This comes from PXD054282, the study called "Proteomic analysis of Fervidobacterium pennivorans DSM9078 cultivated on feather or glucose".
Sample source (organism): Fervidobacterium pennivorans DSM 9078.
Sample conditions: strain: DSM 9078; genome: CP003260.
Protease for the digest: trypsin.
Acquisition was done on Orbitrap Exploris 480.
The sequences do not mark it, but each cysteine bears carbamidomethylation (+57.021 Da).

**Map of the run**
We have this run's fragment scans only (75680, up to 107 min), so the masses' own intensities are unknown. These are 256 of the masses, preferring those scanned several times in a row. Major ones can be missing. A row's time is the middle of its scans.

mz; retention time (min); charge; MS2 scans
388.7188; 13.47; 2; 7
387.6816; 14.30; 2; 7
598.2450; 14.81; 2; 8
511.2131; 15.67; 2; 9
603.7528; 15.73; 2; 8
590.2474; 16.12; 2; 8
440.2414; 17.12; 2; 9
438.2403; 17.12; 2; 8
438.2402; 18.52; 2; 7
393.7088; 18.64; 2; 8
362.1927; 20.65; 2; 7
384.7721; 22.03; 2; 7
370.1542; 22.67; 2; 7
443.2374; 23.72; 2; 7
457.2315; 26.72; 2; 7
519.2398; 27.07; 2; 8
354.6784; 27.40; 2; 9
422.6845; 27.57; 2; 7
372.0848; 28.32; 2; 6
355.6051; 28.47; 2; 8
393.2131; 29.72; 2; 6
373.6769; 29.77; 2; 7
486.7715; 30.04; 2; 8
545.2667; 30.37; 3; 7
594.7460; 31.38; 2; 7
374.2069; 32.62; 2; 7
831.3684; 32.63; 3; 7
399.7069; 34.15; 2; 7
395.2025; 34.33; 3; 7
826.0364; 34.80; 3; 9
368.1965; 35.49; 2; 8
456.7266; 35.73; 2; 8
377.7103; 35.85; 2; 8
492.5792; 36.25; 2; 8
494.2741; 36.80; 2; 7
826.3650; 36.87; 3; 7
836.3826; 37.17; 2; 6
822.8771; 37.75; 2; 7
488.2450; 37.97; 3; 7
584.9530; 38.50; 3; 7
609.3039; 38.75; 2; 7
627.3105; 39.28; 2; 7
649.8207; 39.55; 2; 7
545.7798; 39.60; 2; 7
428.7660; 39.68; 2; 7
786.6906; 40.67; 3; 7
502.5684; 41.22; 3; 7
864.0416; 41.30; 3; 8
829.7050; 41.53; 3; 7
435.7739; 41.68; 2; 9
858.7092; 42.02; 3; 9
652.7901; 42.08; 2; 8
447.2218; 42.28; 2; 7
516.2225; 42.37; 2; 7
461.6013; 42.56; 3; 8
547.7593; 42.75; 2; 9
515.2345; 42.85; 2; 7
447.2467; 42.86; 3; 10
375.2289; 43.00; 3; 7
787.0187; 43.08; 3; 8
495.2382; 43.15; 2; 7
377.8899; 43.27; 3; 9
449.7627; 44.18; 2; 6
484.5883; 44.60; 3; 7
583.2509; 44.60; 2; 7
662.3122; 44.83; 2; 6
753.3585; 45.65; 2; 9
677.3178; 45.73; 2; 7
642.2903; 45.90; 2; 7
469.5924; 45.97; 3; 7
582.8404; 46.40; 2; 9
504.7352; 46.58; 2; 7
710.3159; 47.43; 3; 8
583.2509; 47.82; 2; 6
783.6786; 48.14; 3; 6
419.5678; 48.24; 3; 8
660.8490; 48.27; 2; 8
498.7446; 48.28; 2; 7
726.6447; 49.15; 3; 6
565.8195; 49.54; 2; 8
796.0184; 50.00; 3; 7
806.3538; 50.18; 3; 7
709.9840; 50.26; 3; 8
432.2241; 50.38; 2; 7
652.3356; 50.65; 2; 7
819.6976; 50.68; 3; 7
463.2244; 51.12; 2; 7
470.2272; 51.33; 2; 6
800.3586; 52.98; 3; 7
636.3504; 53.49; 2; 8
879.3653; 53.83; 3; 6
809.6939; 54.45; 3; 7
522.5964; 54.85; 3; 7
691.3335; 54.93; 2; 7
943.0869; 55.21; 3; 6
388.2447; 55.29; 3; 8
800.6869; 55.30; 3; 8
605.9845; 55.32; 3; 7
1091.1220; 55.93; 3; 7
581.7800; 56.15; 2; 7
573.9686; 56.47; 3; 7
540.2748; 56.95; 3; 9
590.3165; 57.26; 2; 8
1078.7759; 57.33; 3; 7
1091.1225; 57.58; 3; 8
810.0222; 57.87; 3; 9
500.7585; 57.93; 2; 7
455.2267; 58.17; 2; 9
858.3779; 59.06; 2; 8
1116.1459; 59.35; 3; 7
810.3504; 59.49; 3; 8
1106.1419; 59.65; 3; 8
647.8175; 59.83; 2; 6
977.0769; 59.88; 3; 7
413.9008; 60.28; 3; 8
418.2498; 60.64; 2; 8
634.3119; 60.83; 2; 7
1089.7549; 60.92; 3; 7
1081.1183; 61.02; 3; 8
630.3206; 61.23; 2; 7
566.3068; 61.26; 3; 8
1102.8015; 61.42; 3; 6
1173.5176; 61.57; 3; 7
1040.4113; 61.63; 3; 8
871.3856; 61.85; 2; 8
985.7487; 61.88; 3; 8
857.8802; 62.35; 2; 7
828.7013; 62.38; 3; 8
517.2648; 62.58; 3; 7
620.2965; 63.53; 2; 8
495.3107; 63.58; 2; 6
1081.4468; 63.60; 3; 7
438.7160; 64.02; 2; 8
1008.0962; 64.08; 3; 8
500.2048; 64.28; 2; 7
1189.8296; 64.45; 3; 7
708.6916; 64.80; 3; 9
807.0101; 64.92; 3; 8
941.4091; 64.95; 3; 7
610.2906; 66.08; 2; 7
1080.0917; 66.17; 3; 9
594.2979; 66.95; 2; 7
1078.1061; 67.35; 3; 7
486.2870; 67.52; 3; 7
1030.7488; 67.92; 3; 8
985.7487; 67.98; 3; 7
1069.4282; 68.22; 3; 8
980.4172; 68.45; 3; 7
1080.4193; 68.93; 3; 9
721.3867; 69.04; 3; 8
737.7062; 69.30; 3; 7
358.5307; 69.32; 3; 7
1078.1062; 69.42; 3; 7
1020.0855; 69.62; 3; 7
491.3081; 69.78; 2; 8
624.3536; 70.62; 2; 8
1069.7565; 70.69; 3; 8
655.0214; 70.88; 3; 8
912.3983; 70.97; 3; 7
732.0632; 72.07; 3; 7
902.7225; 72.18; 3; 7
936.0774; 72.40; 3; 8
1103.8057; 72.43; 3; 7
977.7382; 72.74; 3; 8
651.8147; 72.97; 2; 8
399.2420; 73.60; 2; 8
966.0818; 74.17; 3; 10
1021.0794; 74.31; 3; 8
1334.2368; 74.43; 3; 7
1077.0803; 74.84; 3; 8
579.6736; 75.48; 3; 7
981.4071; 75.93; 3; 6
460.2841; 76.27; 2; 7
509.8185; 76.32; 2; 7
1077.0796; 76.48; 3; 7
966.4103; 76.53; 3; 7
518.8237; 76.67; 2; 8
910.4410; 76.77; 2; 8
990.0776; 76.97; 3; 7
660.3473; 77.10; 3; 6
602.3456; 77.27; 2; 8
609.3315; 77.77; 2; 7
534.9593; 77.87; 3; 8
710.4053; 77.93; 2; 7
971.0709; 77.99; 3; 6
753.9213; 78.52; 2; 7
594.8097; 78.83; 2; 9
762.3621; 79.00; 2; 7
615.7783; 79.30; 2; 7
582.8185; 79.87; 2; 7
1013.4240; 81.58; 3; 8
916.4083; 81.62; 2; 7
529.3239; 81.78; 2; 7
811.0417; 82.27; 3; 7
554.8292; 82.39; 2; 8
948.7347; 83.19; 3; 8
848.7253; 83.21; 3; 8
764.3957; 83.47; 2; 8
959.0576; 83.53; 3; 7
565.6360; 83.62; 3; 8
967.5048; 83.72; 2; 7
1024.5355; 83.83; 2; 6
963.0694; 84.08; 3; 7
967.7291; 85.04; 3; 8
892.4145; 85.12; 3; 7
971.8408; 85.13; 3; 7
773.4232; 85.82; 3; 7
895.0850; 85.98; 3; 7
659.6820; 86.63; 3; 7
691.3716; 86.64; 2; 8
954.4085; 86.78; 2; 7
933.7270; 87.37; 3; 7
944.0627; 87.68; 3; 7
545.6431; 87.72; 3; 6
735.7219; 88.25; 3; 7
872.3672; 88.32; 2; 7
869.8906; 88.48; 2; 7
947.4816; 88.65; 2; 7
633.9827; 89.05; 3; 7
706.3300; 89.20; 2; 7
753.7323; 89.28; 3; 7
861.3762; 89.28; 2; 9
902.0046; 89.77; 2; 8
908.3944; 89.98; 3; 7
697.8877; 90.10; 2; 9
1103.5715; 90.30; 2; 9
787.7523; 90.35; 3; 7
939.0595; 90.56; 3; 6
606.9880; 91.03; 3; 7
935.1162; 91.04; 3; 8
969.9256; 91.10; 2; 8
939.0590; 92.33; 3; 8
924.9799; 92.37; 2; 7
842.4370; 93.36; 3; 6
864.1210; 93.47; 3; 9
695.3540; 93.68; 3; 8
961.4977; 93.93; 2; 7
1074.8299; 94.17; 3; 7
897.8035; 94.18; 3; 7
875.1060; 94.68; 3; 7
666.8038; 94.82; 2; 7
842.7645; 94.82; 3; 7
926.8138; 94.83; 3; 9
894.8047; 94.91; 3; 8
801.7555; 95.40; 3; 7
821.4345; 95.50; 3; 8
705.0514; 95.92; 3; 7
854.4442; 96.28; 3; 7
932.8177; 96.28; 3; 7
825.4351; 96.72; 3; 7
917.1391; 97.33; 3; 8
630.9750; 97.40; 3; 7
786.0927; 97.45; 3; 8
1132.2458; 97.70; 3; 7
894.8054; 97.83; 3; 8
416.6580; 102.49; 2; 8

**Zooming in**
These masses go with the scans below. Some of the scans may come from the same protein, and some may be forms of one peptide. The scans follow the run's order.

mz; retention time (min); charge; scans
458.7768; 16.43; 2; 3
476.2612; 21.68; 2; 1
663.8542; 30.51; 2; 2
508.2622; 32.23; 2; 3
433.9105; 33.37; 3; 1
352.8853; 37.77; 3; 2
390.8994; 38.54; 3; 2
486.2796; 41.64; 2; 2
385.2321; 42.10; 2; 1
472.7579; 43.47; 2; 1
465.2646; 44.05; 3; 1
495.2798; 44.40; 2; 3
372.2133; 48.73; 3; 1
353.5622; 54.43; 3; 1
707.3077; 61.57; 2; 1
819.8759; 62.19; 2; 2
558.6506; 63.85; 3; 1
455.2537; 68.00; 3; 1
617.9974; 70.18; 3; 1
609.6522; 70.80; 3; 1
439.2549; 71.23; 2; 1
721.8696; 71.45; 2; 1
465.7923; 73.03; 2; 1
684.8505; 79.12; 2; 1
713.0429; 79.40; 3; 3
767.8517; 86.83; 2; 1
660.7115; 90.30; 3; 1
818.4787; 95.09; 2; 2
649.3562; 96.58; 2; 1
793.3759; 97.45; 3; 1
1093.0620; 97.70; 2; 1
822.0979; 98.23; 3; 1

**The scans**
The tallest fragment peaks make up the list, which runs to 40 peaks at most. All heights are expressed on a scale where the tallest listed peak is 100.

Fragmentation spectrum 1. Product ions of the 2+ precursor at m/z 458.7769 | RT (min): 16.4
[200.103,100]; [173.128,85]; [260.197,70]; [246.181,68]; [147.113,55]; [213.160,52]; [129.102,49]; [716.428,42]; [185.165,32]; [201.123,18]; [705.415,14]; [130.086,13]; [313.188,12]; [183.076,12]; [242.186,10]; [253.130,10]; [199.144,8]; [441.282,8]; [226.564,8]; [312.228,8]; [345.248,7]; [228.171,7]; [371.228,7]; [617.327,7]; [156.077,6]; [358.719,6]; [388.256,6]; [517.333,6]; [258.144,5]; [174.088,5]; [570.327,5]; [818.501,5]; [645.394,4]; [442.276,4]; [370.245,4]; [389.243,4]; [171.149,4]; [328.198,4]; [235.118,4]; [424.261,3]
Ranking: {"KPSKSEIK": "highly likely"}
From: N-acetylneuraminate synthase (neuB, A0A7V4KC66)
Peak labels:
147.113: y1
260.197: y2
389.243: y3
313.188: b3
441.282: b4
129.102: y1-H2O
130.086: y1-NH3
242.186: y2-H2O
371.228: y3-H2O

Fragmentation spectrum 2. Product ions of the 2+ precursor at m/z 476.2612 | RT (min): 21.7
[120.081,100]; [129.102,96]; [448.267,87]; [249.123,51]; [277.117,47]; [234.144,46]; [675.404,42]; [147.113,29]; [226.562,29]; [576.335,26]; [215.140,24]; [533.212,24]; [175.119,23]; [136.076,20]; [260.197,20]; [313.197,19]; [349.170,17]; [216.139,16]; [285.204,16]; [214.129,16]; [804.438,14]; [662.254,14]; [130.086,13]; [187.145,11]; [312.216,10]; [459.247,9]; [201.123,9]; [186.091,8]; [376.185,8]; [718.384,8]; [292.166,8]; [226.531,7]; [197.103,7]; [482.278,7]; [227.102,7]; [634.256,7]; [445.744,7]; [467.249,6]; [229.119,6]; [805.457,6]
Ranking: {"FEVVKDSK": "almost certain"}
From: EF-hand domain-containing protein (Ferpe_1780, H9UE90)
Peak labels:
147.113: y1
234.144: y2
349.170: y3
576.335: y5
675.404: y6
804.438: y7
277.117: b2
376.185: b3
718.384: b6
129.102: y1-H2O
130.086: y1-NH3
249.123: a2
467.249: parent-H2O²⁺
201.123: internal EV-CO
229.119: internal EV
120.081: immonium F

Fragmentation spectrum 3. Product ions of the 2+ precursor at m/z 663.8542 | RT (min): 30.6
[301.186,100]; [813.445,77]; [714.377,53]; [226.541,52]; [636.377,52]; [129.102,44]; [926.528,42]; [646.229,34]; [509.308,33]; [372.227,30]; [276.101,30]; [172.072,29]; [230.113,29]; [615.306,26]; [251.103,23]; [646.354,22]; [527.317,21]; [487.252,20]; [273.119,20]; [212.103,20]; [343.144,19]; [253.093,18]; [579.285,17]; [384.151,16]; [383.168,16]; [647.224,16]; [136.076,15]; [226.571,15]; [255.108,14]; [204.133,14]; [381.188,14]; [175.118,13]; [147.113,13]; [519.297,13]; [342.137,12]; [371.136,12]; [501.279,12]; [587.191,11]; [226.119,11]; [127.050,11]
Ranking: {"GNTQIVVQDAPGK": "almost certain"}
From: EF-hand domain-containing protein (Ferpe_1780, H9UE90)
Peak labels:
147.113: y1
204.133: y2
301.186: y3
372.227: y4
487.252: y5
615.306: y6
714.377: y7
813.445: y8
926.528: y9
172.072: b2
273.119: b3
129.102: y1-H2O
255.108: b3-H2O
383.168: b4-H2O
384.151: b4-NH3
212.103: internal TQ-H2O
226.119: internal APG
230.113: internal TQ

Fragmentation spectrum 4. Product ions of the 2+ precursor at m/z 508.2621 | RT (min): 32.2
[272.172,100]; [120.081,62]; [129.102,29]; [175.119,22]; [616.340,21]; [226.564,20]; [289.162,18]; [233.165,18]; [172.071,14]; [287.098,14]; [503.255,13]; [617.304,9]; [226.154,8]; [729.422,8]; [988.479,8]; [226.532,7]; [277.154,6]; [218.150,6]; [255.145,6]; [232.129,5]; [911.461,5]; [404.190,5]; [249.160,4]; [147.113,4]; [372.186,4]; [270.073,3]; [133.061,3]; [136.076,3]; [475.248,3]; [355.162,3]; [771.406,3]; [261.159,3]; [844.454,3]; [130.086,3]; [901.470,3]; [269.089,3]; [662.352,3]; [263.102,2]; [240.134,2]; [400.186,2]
Ranking: {"NGDILVDNR": "almost certain"}
From: EF-hand domain-containing protein (Ferpe_1780, H9UE90)
Peak labels:
175.119: y1
289.162: y2
404.190: y3
503.255: y4
616.340: y5
729.422: y6
844.454: y7
901.470: y8
172.071: b2
287.098: b3
400.186: b4
269.089: b3-H2O
270.073: b3-NH3
372.186: a4

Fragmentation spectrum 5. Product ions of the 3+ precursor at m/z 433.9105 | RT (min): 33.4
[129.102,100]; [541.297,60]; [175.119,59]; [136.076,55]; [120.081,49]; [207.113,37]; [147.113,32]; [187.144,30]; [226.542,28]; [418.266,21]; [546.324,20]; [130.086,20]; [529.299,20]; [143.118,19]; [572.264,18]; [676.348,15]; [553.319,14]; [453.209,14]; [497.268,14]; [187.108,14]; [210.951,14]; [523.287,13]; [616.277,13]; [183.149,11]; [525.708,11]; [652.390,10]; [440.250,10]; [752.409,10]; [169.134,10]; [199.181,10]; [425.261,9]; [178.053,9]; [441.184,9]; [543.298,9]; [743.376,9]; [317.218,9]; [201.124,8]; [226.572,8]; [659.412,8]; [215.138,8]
Ranking: {"YKAGDIVQHLR": "more likely than not"}
From: EF-hand domain-containing protein (Ferpe_1780, H9UE90), if the peptide is right
Peak labels:
175.119: y1
425.261: y3
553.319: y4
652.390: y5
136.076: immonium Y
Another precursor seems to contribute: KPVDTPLQTGLK (3+, m/z 432.92): y1 147.113, y3 317.218, y4 418.266, b4 440.250, b5 541.297, y5 546.324, y6 659.412

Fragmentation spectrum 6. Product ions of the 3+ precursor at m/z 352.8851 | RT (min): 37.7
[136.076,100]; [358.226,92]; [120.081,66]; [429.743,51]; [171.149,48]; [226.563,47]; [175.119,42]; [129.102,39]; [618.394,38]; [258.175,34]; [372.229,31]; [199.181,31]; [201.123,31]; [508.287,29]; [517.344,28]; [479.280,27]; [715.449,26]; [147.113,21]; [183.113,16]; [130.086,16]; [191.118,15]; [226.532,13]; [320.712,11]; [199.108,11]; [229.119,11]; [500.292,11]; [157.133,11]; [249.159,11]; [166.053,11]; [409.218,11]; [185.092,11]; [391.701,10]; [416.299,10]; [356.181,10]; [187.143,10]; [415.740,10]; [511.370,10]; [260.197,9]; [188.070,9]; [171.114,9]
Ranking: {"LLDPTTLKR": "almost certain"}
From: Uncharacterized protein (Ferpe_1333, H9UD17)
Peak labels:
175.119: y1
416.299: y3
517.344: y4
618.394: y5
715.449: y6
358.226: y6²⁺
415.740: y7²⁺
199.181: a2

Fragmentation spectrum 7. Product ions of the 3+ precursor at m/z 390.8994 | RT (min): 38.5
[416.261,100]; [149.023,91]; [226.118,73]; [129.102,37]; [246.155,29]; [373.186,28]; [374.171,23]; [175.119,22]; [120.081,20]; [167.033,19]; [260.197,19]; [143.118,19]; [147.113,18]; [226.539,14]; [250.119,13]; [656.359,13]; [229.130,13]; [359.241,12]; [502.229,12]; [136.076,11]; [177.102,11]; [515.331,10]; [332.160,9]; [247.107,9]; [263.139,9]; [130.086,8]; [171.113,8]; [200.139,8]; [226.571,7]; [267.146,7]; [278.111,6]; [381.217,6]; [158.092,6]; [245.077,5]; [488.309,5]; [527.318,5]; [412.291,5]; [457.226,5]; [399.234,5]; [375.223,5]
Ranking: {"AKLVDEVGIAR": "almost certain"}
From: EF-hand domain-containing protein (Ferpe_1780, H9UE90)
Peak labels:
175.119: y1
246.155: y2
359.241: y3
416.261: y4
515.331: y5
200.139: b2
412.291: b4
527.318: b5
656.359: b6
158.092: y1-NH3
229.130: y2-NH3
399.234: y4-NH3
457.226: internal LVDE

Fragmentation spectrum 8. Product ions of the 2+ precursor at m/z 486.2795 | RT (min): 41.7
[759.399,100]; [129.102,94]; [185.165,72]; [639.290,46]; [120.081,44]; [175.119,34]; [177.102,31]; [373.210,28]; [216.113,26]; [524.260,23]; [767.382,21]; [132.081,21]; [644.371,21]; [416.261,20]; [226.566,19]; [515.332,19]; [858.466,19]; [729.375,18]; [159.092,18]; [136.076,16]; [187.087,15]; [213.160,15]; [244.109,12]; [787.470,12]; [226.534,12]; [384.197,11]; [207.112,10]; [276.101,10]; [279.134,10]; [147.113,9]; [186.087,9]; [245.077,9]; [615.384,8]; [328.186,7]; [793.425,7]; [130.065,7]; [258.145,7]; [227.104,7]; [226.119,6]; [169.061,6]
Against scan 7, the neutral mass is about 199.13 Da lighter. The peaks in common include scan 7's y1, y4 and y5. Moved by the same mass: scan 7's b4 to 213.160 (b2 here), b5 to 328.186 (b3 here).
Ranking: {"LVDEVGIAR": "almost certain"}
From: EF-hand domain-containing protein (Ferpe_1780, H9UE90)
Peak labels:
175.119: y1
416.261: y4
515.332: y5
644.371: y6
759.399: y7
858.466: y8
213.160: b2
328.186: b3
185.165: a2

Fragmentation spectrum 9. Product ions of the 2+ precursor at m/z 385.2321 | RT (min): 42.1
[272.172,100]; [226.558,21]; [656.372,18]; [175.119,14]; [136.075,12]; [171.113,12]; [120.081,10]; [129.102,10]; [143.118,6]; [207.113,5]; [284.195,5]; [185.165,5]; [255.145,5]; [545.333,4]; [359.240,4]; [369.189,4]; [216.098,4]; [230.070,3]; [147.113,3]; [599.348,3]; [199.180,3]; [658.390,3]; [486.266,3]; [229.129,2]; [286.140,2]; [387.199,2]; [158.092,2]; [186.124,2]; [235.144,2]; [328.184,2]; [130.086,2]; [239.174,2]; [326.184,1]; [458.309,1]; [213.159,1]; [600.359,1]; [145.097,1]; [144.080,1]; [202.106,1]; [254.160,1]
Ranking: {"LGLVDPR": "almost certain"}
From: Uncharacterized protein (Ferpe_1333, H9UD17)
Peak labels:
175.119: y1
272.172: y2
387.199: y3
486.266: y4
599.348: y5
656.372: y6
171.113: b2
284.195: b3
158.092: y1-NH3
254.160: y2-H2O
255.145: y2-NH3
369.189: y3-H2O
143.118: a2
185.165: internal LV-CO
213.159: internal LV
328.184: internal LVD

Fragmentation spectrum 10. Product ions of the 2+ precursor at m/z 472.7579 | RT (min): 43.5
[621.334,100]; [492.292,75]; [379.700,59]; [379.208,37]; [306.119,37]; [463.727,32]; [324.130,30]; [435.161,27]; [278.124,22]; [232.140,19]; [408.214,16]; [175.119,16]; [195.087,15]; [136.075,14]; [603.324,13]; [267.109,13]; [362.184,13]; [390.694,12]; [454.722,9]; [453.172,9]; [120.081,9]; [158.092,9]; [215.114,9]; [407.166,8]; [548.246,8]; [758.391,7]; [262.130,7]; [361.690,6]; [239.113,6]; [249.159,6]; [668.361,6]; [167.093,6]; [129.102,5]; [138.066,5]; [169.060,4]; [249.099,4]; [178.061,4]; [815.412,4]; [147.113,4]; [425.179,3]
Ranking: {"LYSIYSAK": "highly likely"}
From: EF-hand domain-containing protein (Ferpe_1780, H9UE90)
Peak labels:
147.113: y1
668.361: y6
129.102: y1-H2O
249.159: a2
136.075: immonium Y

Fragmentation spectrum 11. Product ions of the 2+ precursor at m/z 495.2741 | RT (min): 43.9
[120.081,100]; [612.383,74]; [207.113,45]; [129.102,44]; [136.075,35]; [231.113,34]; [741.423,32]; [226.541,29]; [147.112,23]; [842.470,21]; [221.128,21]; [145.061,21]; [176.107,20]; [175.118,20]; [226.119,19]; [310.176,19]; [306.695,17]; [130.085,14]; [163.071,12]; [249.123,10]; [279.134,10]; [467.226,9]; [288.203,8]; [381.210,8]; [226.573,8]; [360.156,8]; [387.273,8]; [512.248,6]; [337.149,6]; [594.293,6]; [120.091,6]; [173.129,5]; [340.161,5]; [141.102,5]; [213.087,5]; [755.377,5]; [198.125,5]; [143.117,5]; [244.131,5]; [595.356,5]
Ranking: {"FTEPQVIR": "almost certain"}
From: Uncharacterized protein (Ferpe_1333, H9UD17)
Peak labels:
175.118: y1
288.203: y2
387.273: y3
612.383: y5
306.695: y5²⁺
741.423: y6
842.470: y7
249.123: b2
595.356: y5-NH3
231.113: b2-H2O
360.156: b3-H2O
221.128: a2
198.125: internal PQ-CO
226.119: internal PQ
120.081: immonium F

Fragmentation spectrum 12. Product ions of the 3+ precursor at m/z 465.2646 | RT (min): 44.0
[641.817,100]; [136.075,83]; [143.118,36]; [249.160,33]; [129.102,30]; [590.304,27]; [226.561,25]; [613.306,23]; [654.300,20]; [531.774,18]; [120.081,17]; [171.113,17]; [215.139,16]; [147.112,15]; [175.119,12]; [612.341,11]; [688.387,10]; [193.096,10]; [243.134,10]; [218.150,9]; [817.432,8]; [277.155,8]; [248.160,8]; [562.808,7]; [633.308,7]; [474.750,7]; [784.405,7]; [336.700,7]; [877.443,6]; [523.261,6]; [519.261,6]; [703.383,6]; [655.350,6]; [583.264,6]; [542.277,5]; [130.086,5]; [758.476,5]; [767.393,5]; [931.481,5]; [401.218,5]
Ranking: {"AVVNDHGLLQVTK": "highly likely"}
From: EF-hand domain-containing protein (Ferpe_1780, H9UE90)
Peak labels:
147.112: y1
248.160: y2
758.476: y7
562.808: y10²⁺
612.341: y11²⁺
171.113: b2
129.102: y1-H2O
130.086: y1-NH3
143.118: a2

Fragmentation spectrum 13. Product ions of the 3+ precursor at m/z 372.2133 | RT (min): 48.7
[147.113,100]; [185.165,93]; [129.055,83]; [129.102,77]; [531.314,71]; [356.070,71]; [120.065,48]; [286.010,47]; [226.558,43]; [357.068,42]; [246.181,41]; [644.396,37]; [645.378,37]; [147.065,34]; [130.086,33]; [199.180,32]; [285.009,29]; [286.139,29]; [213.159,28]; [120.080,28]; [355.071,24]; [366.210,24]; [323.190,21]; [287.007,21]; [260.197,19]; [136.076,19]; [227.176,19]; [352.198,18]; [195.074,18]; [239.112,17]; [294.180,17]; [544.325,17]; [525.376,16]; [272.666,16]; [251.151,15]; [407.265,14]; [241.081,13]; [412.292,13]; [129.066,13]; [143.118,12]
Ranking: {"QELVTHLFK": "almost certain"}
From: EF-hand domain-containing protein (Ferpe_1780, H9UE90)
Peak labels:
147.113: y1
294.180: y2
407.265: y3
544.325: y4
272.666: y4²⁺
645.378: y5
323.190: y5²⁺
129.102: y1-H2O
130.086: y1-NH3
241.081: b2-NH3
366.210: parent-H2O³⁺
352.198: internal THL
120.080: immonium F

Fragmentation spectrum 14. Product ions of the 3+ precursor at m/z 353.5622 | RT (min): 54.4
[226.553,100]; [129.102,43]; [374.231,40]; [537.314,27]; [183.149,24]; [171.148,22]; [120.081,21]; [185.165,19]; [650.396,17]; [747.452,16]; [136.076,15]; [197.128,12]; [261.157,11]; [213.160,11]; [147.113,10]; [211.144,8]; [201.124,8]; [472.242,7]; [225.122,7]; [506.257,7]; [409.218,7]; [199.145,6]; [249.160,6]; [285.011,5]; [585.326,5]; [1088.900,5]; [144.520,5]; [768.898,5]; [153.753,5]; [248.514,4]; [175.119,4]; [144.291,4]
Ranking: {"IVVPIFSRK": "almost certain"}
From: Uncharacterized protein (Ferpe_1333, H9UD17)
Peak labels:
147.113: y1
537.314: y4
650.396: y5
747.452: y6
374.231: y6²⁺
213.160: b2
129.102: y1-H2O
185.165: a2
120.081: immonium F

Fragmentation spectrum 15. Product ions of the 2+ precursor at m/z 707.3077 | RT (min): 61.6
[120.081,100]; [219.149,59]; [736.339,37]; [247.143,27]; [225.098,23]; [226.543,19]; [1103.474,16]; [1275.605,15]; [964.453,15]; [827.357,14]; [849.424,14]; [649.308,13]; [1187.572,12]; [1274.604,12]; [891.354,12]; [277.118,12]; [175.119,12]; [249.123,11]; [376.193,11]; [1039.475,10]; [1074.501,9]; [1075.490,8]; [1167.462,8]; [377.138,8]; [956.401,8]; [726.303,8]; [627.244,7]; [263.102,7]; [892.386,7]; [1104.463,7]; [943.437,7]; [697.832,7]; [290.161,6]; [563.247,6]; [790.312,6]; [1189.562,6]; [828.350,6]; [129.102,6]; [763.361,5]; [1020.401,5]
Ranking: {"FVFETYADM(ox)M(ox)K": "almost certain"}
From: EF-hand domain-containing protein (Ferpe_1780, H9UE90)
Peak labels:
627.244: y5
790.312: y6
891.354: y7
1020.401: y8
1167.462: y9
247.143: b2
129.102: y1-H2O
277.118: y2-NH3
563.247: y5-CH4SO
827.357: y7-CH4SO
956.401: y8-CH4SO
1103.474: y9-CH4SO
219.149: a2
120.081: immonium F

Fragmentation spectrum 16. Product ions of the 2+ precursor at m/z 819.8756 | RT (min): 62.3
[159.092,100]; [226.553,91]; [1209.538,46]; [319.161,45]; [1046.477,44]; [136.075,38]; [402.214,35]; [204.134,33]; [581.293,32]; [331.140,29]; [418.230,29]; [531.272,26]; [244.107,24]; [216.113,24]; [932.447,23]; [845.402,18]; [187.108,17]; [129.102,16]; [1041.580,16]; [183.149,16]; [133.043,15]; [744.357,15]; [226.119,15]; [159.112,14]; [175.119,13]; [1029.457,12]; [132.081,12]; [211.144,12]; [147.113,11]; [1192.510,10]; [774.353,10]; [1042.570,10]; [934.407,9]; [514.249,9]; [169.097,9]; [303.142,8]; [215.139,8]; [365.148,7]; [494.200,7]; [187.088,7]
Ranking: {"VSGWYNSTYYVDGK": "almost certain"}
From: EF-hand domain-containing protein (Ferpe_1780, H9UE90)
Peak labels:
147.113: y1
204.134: y2
319.161: y3
418.230: y4
581.293: y5
744.357: y6
845.402: y7
1046.477: y9
1209.538: y10
187.108: b2
129.102: y1-H2O
1029.457: y9-NH3
1192.510: y10-NH3
169.097: b2-H2O
226.119: b3-H2O
159.112: a2
216.113: internal GW-CO
244.107: internal GW
331.140: internal SGW
365.148: internal YNS
494.200: internal SGWY
136.075: immonium Y
159.092: immonium W

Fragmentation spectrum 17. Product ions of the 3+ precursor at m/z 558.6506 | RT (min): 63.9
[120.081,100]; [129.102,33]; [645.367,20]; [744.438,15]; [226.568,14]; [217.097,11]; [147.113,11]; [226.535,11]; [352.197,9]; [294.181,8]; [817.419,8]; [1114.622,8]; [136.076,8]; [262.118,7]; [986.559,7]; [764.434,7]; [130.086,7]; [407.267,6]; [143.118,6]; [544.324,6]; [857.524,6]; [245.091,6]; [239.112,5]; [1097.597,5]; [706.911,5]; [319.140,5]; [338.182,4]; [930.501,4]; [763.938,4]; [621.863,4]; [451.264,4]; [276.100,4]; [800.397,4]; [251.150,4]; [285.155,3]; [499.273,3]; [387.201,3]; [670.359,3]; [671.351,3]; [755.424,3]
Relative to scan 13, this peptide measures about 559.31 Da heavier. The peaks in common include that scan's y1, y2, y3, y4 and y5.
Ranking: {"FNGLKQELVTHLFK": "almost certain"}
From: EF-hand domain-containing protein (Ferpe_1780, H9UE90)
Peak labels:
147.113: y1
294.181: y2
407.267: y3
544.324: y4
645.367: y5
744.438: y6
857.524: y7
986.559: y8
1114.622: y9
621.863: y10²⁺
706.911: y12²⁺
763.938: y13²⁺
262.118: b2
319.140: b3
817.419: b7
930.501: b8
129.102: y1-H2O
130.086: y1-NH3
1097.597: y9-NH3
245.091: b2-NH3
670.359: b6-H2O
671.351: b6-NH3
800.397: b7-NH3
239.112: internal TH
251.150: internal HL
285.155: internal NGL
338.182: internal VTH
352.197: internal THL
451.264: internal LVTH
120.081: immonium F
764.434: y13²⁺ 13C

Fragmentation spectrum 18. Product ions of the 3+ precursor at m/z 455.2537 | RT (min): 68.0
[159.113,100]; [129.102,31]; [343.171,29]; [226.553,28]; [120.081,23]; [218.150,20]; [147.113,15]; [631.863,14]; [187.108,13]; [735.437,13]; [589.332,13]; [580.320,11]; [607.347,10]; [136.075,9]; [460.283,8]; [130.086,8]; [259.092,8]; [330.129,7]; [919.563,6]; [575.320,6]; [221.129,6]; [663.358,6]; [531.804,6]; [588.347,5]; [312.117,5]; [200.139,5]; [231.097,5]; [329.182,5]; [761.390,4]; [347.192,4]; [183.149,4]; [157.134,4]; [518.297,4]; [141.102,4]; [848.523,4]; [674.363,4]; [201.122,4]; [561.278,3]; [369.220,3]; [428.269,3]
Ranking: {"SVEEAIKFIEAK": "almost certain"}
From: EF-hand domain-containing protein (Ferpe_1780, H9UE90)
Peak labels:
147.113: y1
218.150: y2
347.192: y3
607.347: y5
735.437: y6
848.523: y7
919.563: y8
589.332: y10²⁺
187.108: b2
129.102: y1-H2O
130.086: y1-NH3
200.139: y2-H2O
201.122: y2-NH3
329.182: y3-H2O
580.320: y10-H2O²⁺
159.113: a2
231.097: internal EE-CO
259.092: internal EE
312.117: internal EEA-H2O
330.129: internal EEA
518.297: internal KFIE
120.081: immonium F

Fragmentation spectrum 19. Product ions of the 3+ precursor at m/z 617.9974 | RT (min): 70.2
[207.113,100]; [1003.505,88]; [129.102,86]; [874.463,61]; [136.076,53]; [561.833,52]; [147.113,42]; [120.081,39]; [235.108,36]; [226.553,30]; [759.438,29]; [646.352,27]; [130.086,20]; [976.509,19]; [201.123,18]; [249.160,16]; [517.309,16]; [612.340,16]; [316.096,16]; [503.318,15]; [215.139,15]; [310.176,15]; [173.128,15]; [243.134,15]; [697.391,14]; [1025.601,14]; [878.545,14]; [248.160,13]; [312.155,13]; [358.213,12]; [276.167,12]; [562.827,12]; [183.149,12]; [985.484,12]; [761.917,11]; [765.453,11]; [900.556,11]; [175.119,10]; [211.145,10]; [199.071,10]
Compared with scan 12, the neutral mass is about 458.20 Da heavier. Recurring here: scan 12's y1, y2 and y11²⁺.
Ranking: {"ESIEAVVNDHGLLQVTK": "highly likely"}
From: EF-hand domain-containing protein (Ferpe_1780, H9UE90)
Peak labels:
147.113: y1
248.160: y2
612.340: y11²⁺
697.391: y13²⁺
761.917: y14²⁺
129.102: y1-H2O
130.086: y1-NH3
199.071: b2-H2O
312.155: b3-H2O

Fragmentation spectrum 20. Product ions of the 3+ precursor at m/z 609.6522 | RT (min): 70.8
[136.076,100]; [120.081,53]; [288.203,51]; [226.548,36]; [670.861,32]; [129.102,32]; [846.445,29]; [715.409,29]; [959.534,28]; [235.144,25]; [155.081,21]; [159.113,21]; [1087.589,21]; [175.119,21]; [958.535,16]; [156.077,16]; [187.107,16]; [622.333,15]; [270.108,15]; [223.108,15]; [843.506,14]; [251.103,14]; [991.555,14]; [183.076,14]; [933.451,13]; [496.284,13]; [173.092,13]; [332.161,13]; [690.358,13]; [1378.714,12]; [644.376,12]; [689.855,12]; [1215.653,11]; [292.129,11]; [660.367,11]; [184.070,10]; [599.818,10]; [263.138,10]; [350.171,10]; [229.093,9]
Ranking: {"VSYVYQQLWEKDLR": "almost certain"}
From: Uncharacterized protein (Ferpe_1333, H9UD17)
Peak labels:
175.119: y1
288.203: y2
660.367: y5
846.445: y6
959.534: y7
1087.589: y8
1215.653: y9
1378.714: y10
689.855: y10²⁺
187.107: b2
350.171: b3
599.818: y9-NH3²⁺
332.161: b3-H2O
159.113: a2
223.108: internal SY-CO
235.144: internal YV-CO
251.103: internal SY
263.138: internal YV
292.129: internal YQ
136.076: immonium Y
690.358: y10²⁺ 13C

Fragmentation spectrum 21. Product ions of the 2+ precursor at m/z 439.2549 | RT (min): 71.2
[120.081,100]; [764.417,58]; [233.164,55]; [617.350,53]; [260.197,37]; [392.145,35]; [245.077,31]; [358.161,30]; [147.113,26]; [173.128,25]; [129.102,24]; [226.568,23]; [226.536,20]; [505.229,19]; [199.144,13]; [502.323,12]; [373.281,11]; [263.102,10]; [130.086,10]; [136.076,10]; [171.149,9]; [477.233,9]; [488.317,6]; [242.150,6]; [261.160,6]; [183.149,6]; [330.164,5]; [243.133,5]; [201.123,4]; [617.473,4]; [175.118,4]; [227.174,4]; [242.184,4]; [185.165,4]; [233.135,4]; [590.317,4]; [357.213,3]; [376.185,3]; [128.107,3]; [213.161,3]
Ranking: {"LFDEILK": "about even", "IFDEIIK": "about even", "LFDELLK": "less likely"}
I/L variants: identical fragment masses.
From: Uncharacterized protein (Ferpe_1333, H9UD17)
Peak labels, taking the likeliest candidate:
147.113: y1
260.197: y2
373.281: y3
502.323: y4
617.350: y5
764.417: y6
261.160: b2
376.185: b3
505.229: b4
129.102: y1-H2O
130.086: y1-NH3
242.184: y2-H2O
233.164: a2
477.233: a4
227.174: internal IL
243.133: internal EI
245.077: internal DE
263.102: internal FD
358.161: internal DEI
392.145: internal FDE
120.081: immonium F

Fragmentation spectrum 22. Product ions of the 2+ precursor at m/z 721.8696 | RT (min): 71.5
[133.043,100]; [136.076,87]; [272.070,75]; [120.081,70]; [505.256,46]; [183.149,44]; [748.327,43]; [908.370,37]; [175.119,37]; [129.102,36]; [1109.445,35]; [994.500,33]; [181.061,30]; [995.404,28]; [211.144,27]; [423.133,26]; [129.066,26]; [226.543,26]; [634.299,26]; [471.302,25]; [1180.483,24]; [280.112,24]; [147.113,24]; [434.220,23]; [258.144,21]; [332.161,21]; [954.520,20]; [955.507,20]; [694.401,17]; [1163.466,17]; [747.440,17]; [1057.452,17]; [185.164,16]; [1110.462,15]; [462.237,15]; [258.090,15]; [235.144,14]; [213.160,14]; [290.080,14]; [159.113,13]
Ranking: {"VSYVYQQLWEK": "highly likely"}
From: Uncharacterized protein (Ferpe_1333, H9UD17)
Peak labels:
147.113: y1
462.237: y3
994.500: y7
129.102: y1-H2O
258.144: y2-H2O
332.161: b3-H2O
159.113: a2
136.076: immonium Y

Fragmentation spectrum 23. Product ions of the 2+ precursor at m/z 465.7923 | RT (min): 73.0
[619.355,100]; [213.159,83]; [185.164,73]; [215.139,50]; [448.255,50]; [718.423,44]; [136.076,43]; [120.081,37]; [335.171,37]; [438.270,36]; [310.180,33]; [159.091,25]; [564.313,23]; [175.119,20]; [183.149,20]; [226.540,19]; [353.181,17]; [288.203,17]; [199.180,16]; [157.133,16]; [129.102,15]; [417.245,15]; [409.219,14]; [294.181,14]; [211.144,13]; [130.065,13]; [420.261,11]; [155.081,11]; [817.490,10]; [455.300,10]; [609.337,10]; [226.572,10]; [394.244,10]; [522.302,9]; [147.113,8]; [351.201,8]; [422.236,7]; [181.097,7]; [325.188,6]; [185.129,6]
Relative to scan 14, this peptide measures about 128.09 Da lighter. Shared peaks include scan 14's b2. Shifted by that mass, divided by the ion's charge: that scan's y4 to 409.219 (y3 here), y5 to 522.302 (y4 here), y6 to 619.355 (y5 here), y6²⁺ to 310.180 (y5²⁺ here).
Ranking: {"IVVPIFSR": "almost certain"}
From: Uncharacterized protein (Ferpe_1333, H9UD17)
Peak labels:
175.119: y1
409.219: y3
522.302: y4
619.355: y5
310.180: y5²⁺
718.423: y6
817.490: y7
213.159: b2
351.201: y6-NH3²⁺
185.164: a2
183.149: internal PI-CO
211.144: internal PI
120.081: immonium F

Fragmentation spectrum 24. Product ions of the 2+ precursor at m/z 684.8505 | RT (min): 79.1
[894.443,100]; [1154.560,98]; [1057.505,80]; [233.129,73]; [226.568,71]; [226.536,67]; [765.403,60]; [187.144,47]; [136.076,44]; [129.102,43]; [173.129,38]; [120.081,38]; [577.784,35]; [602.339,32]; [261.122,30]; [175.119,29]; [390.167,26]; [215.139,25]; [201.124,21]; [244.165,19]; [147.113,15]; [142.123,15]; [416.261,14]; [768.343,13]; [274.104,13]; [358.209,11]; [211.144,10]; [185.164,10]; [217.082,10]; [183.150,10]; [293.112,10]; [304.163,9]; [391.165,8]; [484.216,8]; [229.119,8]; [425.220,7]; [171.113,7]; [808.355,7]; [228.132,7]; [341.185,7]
Ranking: {"ITPYEYWLQR": "almost certain"}
From: EF-hand domain-containing protein (Ferpe_1780, H9UE90)
Peak labels:
175.119: y1
416.261: y3
602.339: y4
765.403: y5
894.443: y6
1057.505: y7
1154.560: y8
577.784: y8²⁺
215.139: b2
187.144: a2
233.129: internal PY-CO
261.122: internal PY
293.112: internal YE
390.167: internal PYE
136.076: immonium Y

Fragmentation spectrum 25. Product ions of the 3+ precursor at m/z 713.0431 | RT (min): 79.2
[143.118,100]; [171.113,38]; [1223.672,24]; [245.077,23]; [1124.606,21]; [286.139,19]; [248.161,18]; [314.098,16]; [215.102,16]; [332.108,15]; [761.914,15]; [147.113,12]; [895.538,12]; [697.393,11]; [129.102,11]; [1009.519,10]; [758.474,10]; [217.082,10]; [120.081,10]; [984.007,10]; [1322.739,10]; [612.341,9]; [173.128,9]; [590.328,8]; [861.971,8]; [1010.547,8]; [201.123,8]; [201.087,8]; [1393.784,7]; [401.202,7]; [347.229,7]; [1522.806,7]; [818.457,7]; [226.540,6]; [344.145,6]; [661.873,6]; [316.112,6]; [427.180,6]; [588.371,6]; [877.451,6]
Relative to scan 19, the neutral mass is about 285.14 Da heavier. The peaks in common include that scan's y1, y2, y11²⁺, y13²⁺ and y14²⁺.
Ranking: {"AVDESIEAVVNDHGLLQVTK": "almost certain"}
From: EF-hand domain-containing protein (Ferpe_1780, H9UE90)
Peak labels:
147.113: y1
248.161: y2
347.229: y3
588.371: y5
758.474: y7
895.538: y8
1124.606: y10
1223.672: y11
612.341: y11²⁺
1322.739: y12
661.873: y12²⁺
1393.784: y13
697.393: y13²⁺
761.914: y14²⁺
818.457: y15²⁺
861.971: y16²⁺
984.007: y18²⁺
171.113: b2
286.139: b3
129.102: y1-H2O
143.118: a2
173.128: internal SI-CO
201.087: internal EA
201.123: internal SI
215.102: internal VD
217.082: internal ES
245.077: internal DE
314.098: internal DES-H2O
332.108: internal DES
344.145: internal VDE
401.202: internal SIEA

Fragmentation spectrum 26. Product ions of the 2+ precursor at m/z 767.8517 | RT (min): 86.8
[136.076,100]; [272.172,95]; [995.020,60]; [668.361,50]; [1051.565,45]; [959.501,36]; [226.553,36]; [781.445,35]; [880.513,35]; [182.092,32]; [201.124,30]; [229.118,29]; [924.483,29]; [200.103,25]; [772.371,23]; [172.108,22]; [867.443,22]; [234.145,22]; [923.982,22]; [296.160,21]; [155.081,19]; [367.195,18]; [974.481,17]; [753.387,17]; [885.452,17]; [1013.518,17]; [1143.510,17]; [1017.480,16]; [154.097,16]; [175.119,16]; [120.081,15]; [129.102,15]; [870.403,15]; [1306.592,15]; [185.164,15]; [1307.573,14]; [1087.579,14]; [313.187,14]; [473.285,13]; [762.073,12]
Ranking: {"GTDPFFQAFGEYR": "highly likely"}
From: Uncharacterized protein (Ferpe_1333, H9UD17)
Peak labels:
175.119: y1
870.403: y7
1017.480: y8
120.081: immonium F
136.076: immonium Y

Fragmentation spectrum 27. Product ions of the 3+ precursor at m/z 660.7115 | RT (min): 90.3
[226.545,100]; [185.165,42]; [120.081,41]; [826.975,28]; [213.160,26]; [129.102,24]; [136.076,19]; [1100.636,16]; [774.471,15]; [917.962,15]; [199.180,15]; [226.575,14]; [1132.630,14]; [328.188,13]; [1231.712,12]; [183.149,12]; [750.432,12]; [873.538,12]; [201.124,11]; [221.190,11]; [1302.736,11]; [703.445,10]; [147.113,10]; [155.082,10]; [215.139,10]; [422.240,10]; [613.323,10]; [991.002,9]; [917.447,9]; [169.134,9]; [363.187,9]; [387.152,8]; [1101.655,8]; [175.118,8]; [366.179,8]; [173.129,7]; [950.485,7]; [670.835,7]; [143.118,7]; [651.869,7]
Ranking: {"VLDPGPVAVCVVAVLKSEK": "almost certain"}
From: EF-hand domain-containing protein (Ferpe_1780, H9UE90)
Peak labels:
147.113: y1
363.187: y3
703.445: y6
774.471: y7
873.538: y8
1132.630: y10
1231.712: y11
1302.736: y12
651.869: y12²⁺
826.975: y16²⁺
213.160: b2
328.188: b3
129.102: y1-H2O
185.165: a2
422.240: internal PGPVA

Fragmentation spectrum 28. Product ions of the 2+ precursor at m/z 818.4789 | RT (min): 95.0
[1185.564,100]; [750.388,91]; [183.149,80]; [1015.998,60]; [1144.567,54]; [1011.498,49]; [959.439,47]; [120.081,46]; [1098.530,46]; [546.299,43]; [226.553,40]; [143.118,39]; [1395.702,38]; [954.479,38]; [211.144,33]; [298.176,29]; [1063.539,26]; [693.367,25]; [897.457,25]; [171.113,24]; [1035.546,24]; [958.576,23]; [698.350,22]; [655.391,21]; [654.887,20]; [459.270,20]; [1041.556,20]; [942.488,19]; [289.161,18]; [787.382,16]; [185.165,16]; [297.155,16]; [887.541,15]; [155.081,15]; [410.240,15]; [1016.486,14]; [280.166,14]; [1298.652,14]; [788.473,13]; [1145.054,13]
Compared with scan 27, this peptide measures about 344.17 Da lighter. Moved by the same mass, divided by the ion's charge: that scan's y10 to 788.473 (y7 here), y11 to 887.541 (y8 here), y12 to 958.576 (y9 here), y16²⁺ to 654.887 (y13²⁺ here).
Ranking: {"VLDPGPVAVCVVAVLK": "highly likely"}
From: EF-hand domain-containing protein (Ferpe_1780, H9UE90)
Peak labels:
788.473: y7
887.541: y8
958.576: y9
654.887: y13²⁺
185.165: a2
655.391: y13²⁺ 13C

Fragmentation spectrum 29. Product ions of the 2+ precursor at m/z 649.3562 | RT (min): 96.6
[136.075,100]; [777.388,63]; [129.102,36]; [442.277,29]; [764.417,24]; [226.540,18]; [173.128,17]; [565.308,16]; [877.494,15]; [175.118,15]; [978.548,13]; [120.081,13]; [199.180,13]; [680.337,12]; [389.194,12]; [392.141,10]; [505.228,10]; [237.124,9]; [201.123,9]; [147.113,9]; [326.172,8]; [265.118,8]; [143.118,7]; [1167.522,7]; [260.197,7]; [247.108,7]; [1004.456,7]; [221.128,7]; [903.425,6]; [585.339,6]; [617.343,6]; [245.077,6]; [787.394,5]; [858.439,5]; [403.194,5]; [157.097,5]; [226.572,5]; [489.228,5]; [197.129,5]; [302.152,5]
Ranking: {"GVYTIFDEIIK": "almost certain"}
From: Uncharacterized protein (Ferpe_1333, H9UD17)
Peak labels:
147.113: y1
260.197: y2
617.343: y5
764.417: y6
877.494: y7
978.548: y8
157.097: b2
302.152: b3-H2O
403.194: b4-H2O
129.102: a2
237.124: internal YT-CO
245.077: internal DE
247.108: internal YT-H2O
265.118: internal YT
505.228: internal IFDE
120.081: immonium F
136.075: immonium Y

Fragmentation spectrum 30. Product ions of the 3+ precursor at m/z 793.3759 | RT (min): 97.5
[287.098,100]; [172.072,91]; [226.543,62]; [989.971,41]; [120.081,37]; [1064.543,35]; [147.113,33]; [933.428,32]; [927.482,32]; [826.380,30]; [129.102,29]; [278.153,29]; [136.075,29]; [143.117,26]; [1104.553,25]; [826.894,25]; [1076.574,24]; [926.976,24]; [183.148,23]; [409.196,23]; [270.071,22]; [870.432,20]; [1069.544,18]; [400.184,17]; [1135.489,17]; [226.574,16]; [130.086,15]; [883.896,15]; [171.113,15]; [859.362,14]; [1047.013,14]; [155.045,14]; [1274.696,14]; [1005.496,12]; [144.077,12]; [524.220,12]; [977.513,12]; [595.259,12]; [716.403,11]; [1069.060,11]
Compared with scan 4, the neutral mass is about 1362.60 Da heavier. The peaks in common include scan 4's b2, b3 and b4.
Ranking: {"NGDILVDNRFVFETYADMMK": "almost certain"}
From: EF-hand domain-containing protein (Ferpe_1780, H9UE90)
Peak labels:
147.113: y1
278.153: y2
409.196: y3
524.220: y4
595.259: y5
859.362: y7
1135.489: y9
826.380: y13²⁺
883.896: y14²⁺
933.428: y15²⁺
989.971: y16²⁺
172.072: b2
287.098: b3
400.184: b4
129.102: y1-H2O
130.086: y1-NH3
155.045: b2-NH3
270.071: b3-NH3
144.077: a2
120.081: immonium F
136.075: immonium Y

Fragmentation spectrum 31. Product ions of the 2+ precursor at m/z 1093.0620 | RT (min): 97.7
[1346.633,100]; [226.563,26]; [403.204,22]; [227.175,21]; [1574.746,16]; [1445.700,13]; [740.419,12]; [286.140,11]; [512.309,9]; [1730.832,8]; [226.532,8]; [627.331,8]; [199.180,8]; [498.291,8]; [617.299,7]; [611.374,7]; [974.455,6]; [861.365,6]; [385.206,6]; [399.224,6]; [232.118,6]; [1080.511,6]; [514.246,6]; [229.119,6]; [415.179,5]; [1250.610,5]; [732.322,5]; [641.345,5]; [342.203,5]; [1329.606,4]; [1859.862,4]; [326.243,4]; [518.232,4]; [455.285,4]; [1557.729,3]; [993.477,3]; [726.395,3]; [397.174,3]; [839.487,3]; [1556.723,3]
Ranking: {"ILVEGVEVPFQIEDVDGNGR": "almost certain"}
From: EF-hand domain-containing protein (Ferpe_1780, H9UE90)
Peak labels:
403.204: y4
518.232: y5
617.299: y6
732.322: y7
861.365: y8
974.455: y9
1346.633: y12
1445.700: y13
1574.746: y14
1730.832: y16
1859.862: y17
227.175: b2
326.243: b3
455.285: b4
512.309: b5
611.374: b6
740.419: b7
839.487: b8
1329.606: y12-NH3
1556.723: y14-H2O
1557.729: y14-NH3
199.180: a2
229.119: internal VE
286.140: internal VEG
342.203: internal LVE
385.206: internal VEGV
399.224: internal LVEG
415.179: internal EGVE

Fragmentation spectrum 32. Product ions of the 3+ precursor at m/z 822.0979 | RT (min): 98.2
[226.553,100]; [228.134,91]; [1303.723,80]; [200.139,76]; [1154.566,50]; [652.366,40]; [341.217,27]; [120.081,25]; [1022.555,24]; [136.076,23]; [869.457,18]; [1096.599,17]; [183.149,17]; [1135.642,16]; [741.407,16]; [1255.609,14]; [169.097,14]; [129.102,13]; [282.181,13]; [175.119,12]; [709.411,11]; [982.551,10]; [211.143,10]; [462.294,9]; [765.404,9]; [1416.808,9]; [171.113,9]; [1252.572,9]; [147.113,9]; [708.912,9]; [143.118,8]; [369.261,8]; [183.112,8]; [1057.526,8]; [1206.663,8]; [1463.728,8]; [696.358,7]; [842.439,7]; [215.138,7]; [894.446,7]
Relative to scan 24, the neutral mass is about 1095.59 Da heavier. Shared peaks include that scan's y1, y5, y6, y7 and y8.
Ranking: {"RLVWADQLNITPYEYWLQR": "almost certain"}
From: EF-hand domain-containing protein (Ferpe_1780, H9UE90)
Peak labels:
175.119: y1
765.404: y5
894.446: y6
1057.526: y7
1154.566: y8
1255.609: y9
369.261: b3
741.407: b6
869.457: b7
982.551: b8
1096.599: b9
136.076: immonium Y
Another precursor seems to contribute: NILPALGNEFITLTK (2+, m/z 822.47): y1 147.113, b2 228.134, b3 341.217, y4 462.294, y9 1022.555, y10 1135.642, y12 1303.723, y13 1416.808

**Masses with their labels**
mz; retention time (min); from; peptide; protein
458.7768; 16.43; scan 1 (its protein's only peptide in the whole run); KPSKSEIK; neuB (rests on one peptide)
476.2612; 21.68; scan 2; FEVVKDSK; EF-hand domain-containing protein (H9UE90)
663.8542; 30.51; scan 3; GNTQIVVQDAPGK; EF-hand domain-containing protein (H9UE90)
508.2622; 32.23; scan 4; NGDILVDNR; EF-hand domain-containing protein (H9UE90)
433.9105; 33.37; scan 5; YKAGDIVQHLR (uncertain); EF-hand domain-containing protein (H9UE90), if the peptide is right
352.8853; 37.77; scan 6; LLDPTTLKR; Uncharacterized protein (H9UD17)
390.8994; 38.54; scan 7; AKLVDEVGIAR; EF-hand domain-containing protein (H9UE90)
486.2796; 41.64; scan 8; LVDEVGIAR; EF-hand domain-containing protein (H9UE90)
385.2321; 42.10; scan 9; LGLVDPR; Uncharacterized protein (H9UD17)
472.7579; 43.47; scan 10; LYSIYSAK; EF-hand domain-containing protein (H9UE90)
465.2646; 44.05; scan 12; AVVNDHGLLQVTK; EF-hand domain-containing protein (H9UE90)
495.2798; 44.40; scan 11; FTEPQVIR; Uncharacterized protein (H9UD17)
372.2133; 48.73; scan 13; QELVTHLFK; EF-hand domain-containing protein (H9UE90)
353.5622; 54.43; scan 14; IVVPIFSRK; Uncharacterized protein (H9UD17)
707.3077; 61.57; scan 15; FVFETYADM(ox)M(ox)K; EF-hand domain-containing protein (H9UE90)
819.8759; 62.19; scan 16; VSGWYNSTYYVDGK; EF-hand domain-containing protein (H9UE90)
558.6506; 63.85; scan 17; FNGLKQELVTHLFK; EF-hand domain-containing protein (H9UE90)
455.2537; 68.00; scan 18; SVEEAIKFIEAK; EF-hand domain-containing protein (H9UE90)
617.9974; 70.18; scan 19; ESIEAVVNDHGLLQVTK; EF-hand domain-containing protein (H9UE90)
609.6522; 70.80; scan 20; VSYVYQQLWEKDLR; Uncharacterized protein (H9UD17)
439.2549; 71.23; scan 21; LFDEILK (I or L uncertain); Uncharacterized protein (H9UD17)
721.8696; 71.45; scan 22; VSYVYQQLWEK; Uncharacterized protein (H9UD17)
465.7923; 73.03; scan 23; IVVPIFSR; Uncharacterized protein (H9UD17)
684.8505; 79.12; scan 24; ITPYEYWLQR; EF-hand domain-containing protein (H9UE90)
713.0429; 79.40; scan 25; AVDESIEAVVNDHGLLQVTK; EF-hand domain-containing protein (H9UE90)
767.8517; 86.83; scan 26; GTDPFFQAFGEYR; Uncharacterized protein (H9UD17)
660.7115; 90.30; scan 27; VLDPGPVAVCVVAVLKSEK; EF-hand domain-containing protein (H9UE90)
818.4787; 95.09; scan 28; VLDPGPVAVCVVAVLK; EF-hand domain-containing protein (H9UE90)
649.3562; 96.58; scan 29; GVYTIFDEIIK; Uncharacterized protein (H9UD17)
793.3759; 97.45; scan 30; NGDILVDNRFVFETYADMMK; EF-hand domain-containing protein (H9UE90)
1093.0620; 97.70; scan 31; ILVEGVEVPFQIEDVDGNGR; EF-hand domain-containing protein (H9UE90)
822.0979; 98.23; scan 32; RLVWADQLNITPYEYWLQR; EF-hand domain-containing protein (H9UE90)

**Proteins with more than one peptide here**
- Scans 2, 3, 4, 7, 8, 10, 12, 13, 15, 16, 17, 18, 19, 24, 25, 27, 28, 30, 31 and 32: 20 peptides of EF-hand domain-containing protein (Ferpe_1780, H9UE90). These scans cover residues 58-77, 90-102, 110-117, 123-142, 148-172, 191-243, 268-286 and 409-428 of its 439 residues. Scan 5 may belong here too.
- Scans 6, 9, 11, 14, 20, 21, 22, 23, 26 and 29: 10 peptides of Uncharacterized protein (Ferpe_1333, H9UD17). These scans cover residues 69-75, 170-180, 224-231, 274-282, 322-343 and 424-437 of its 443 residues.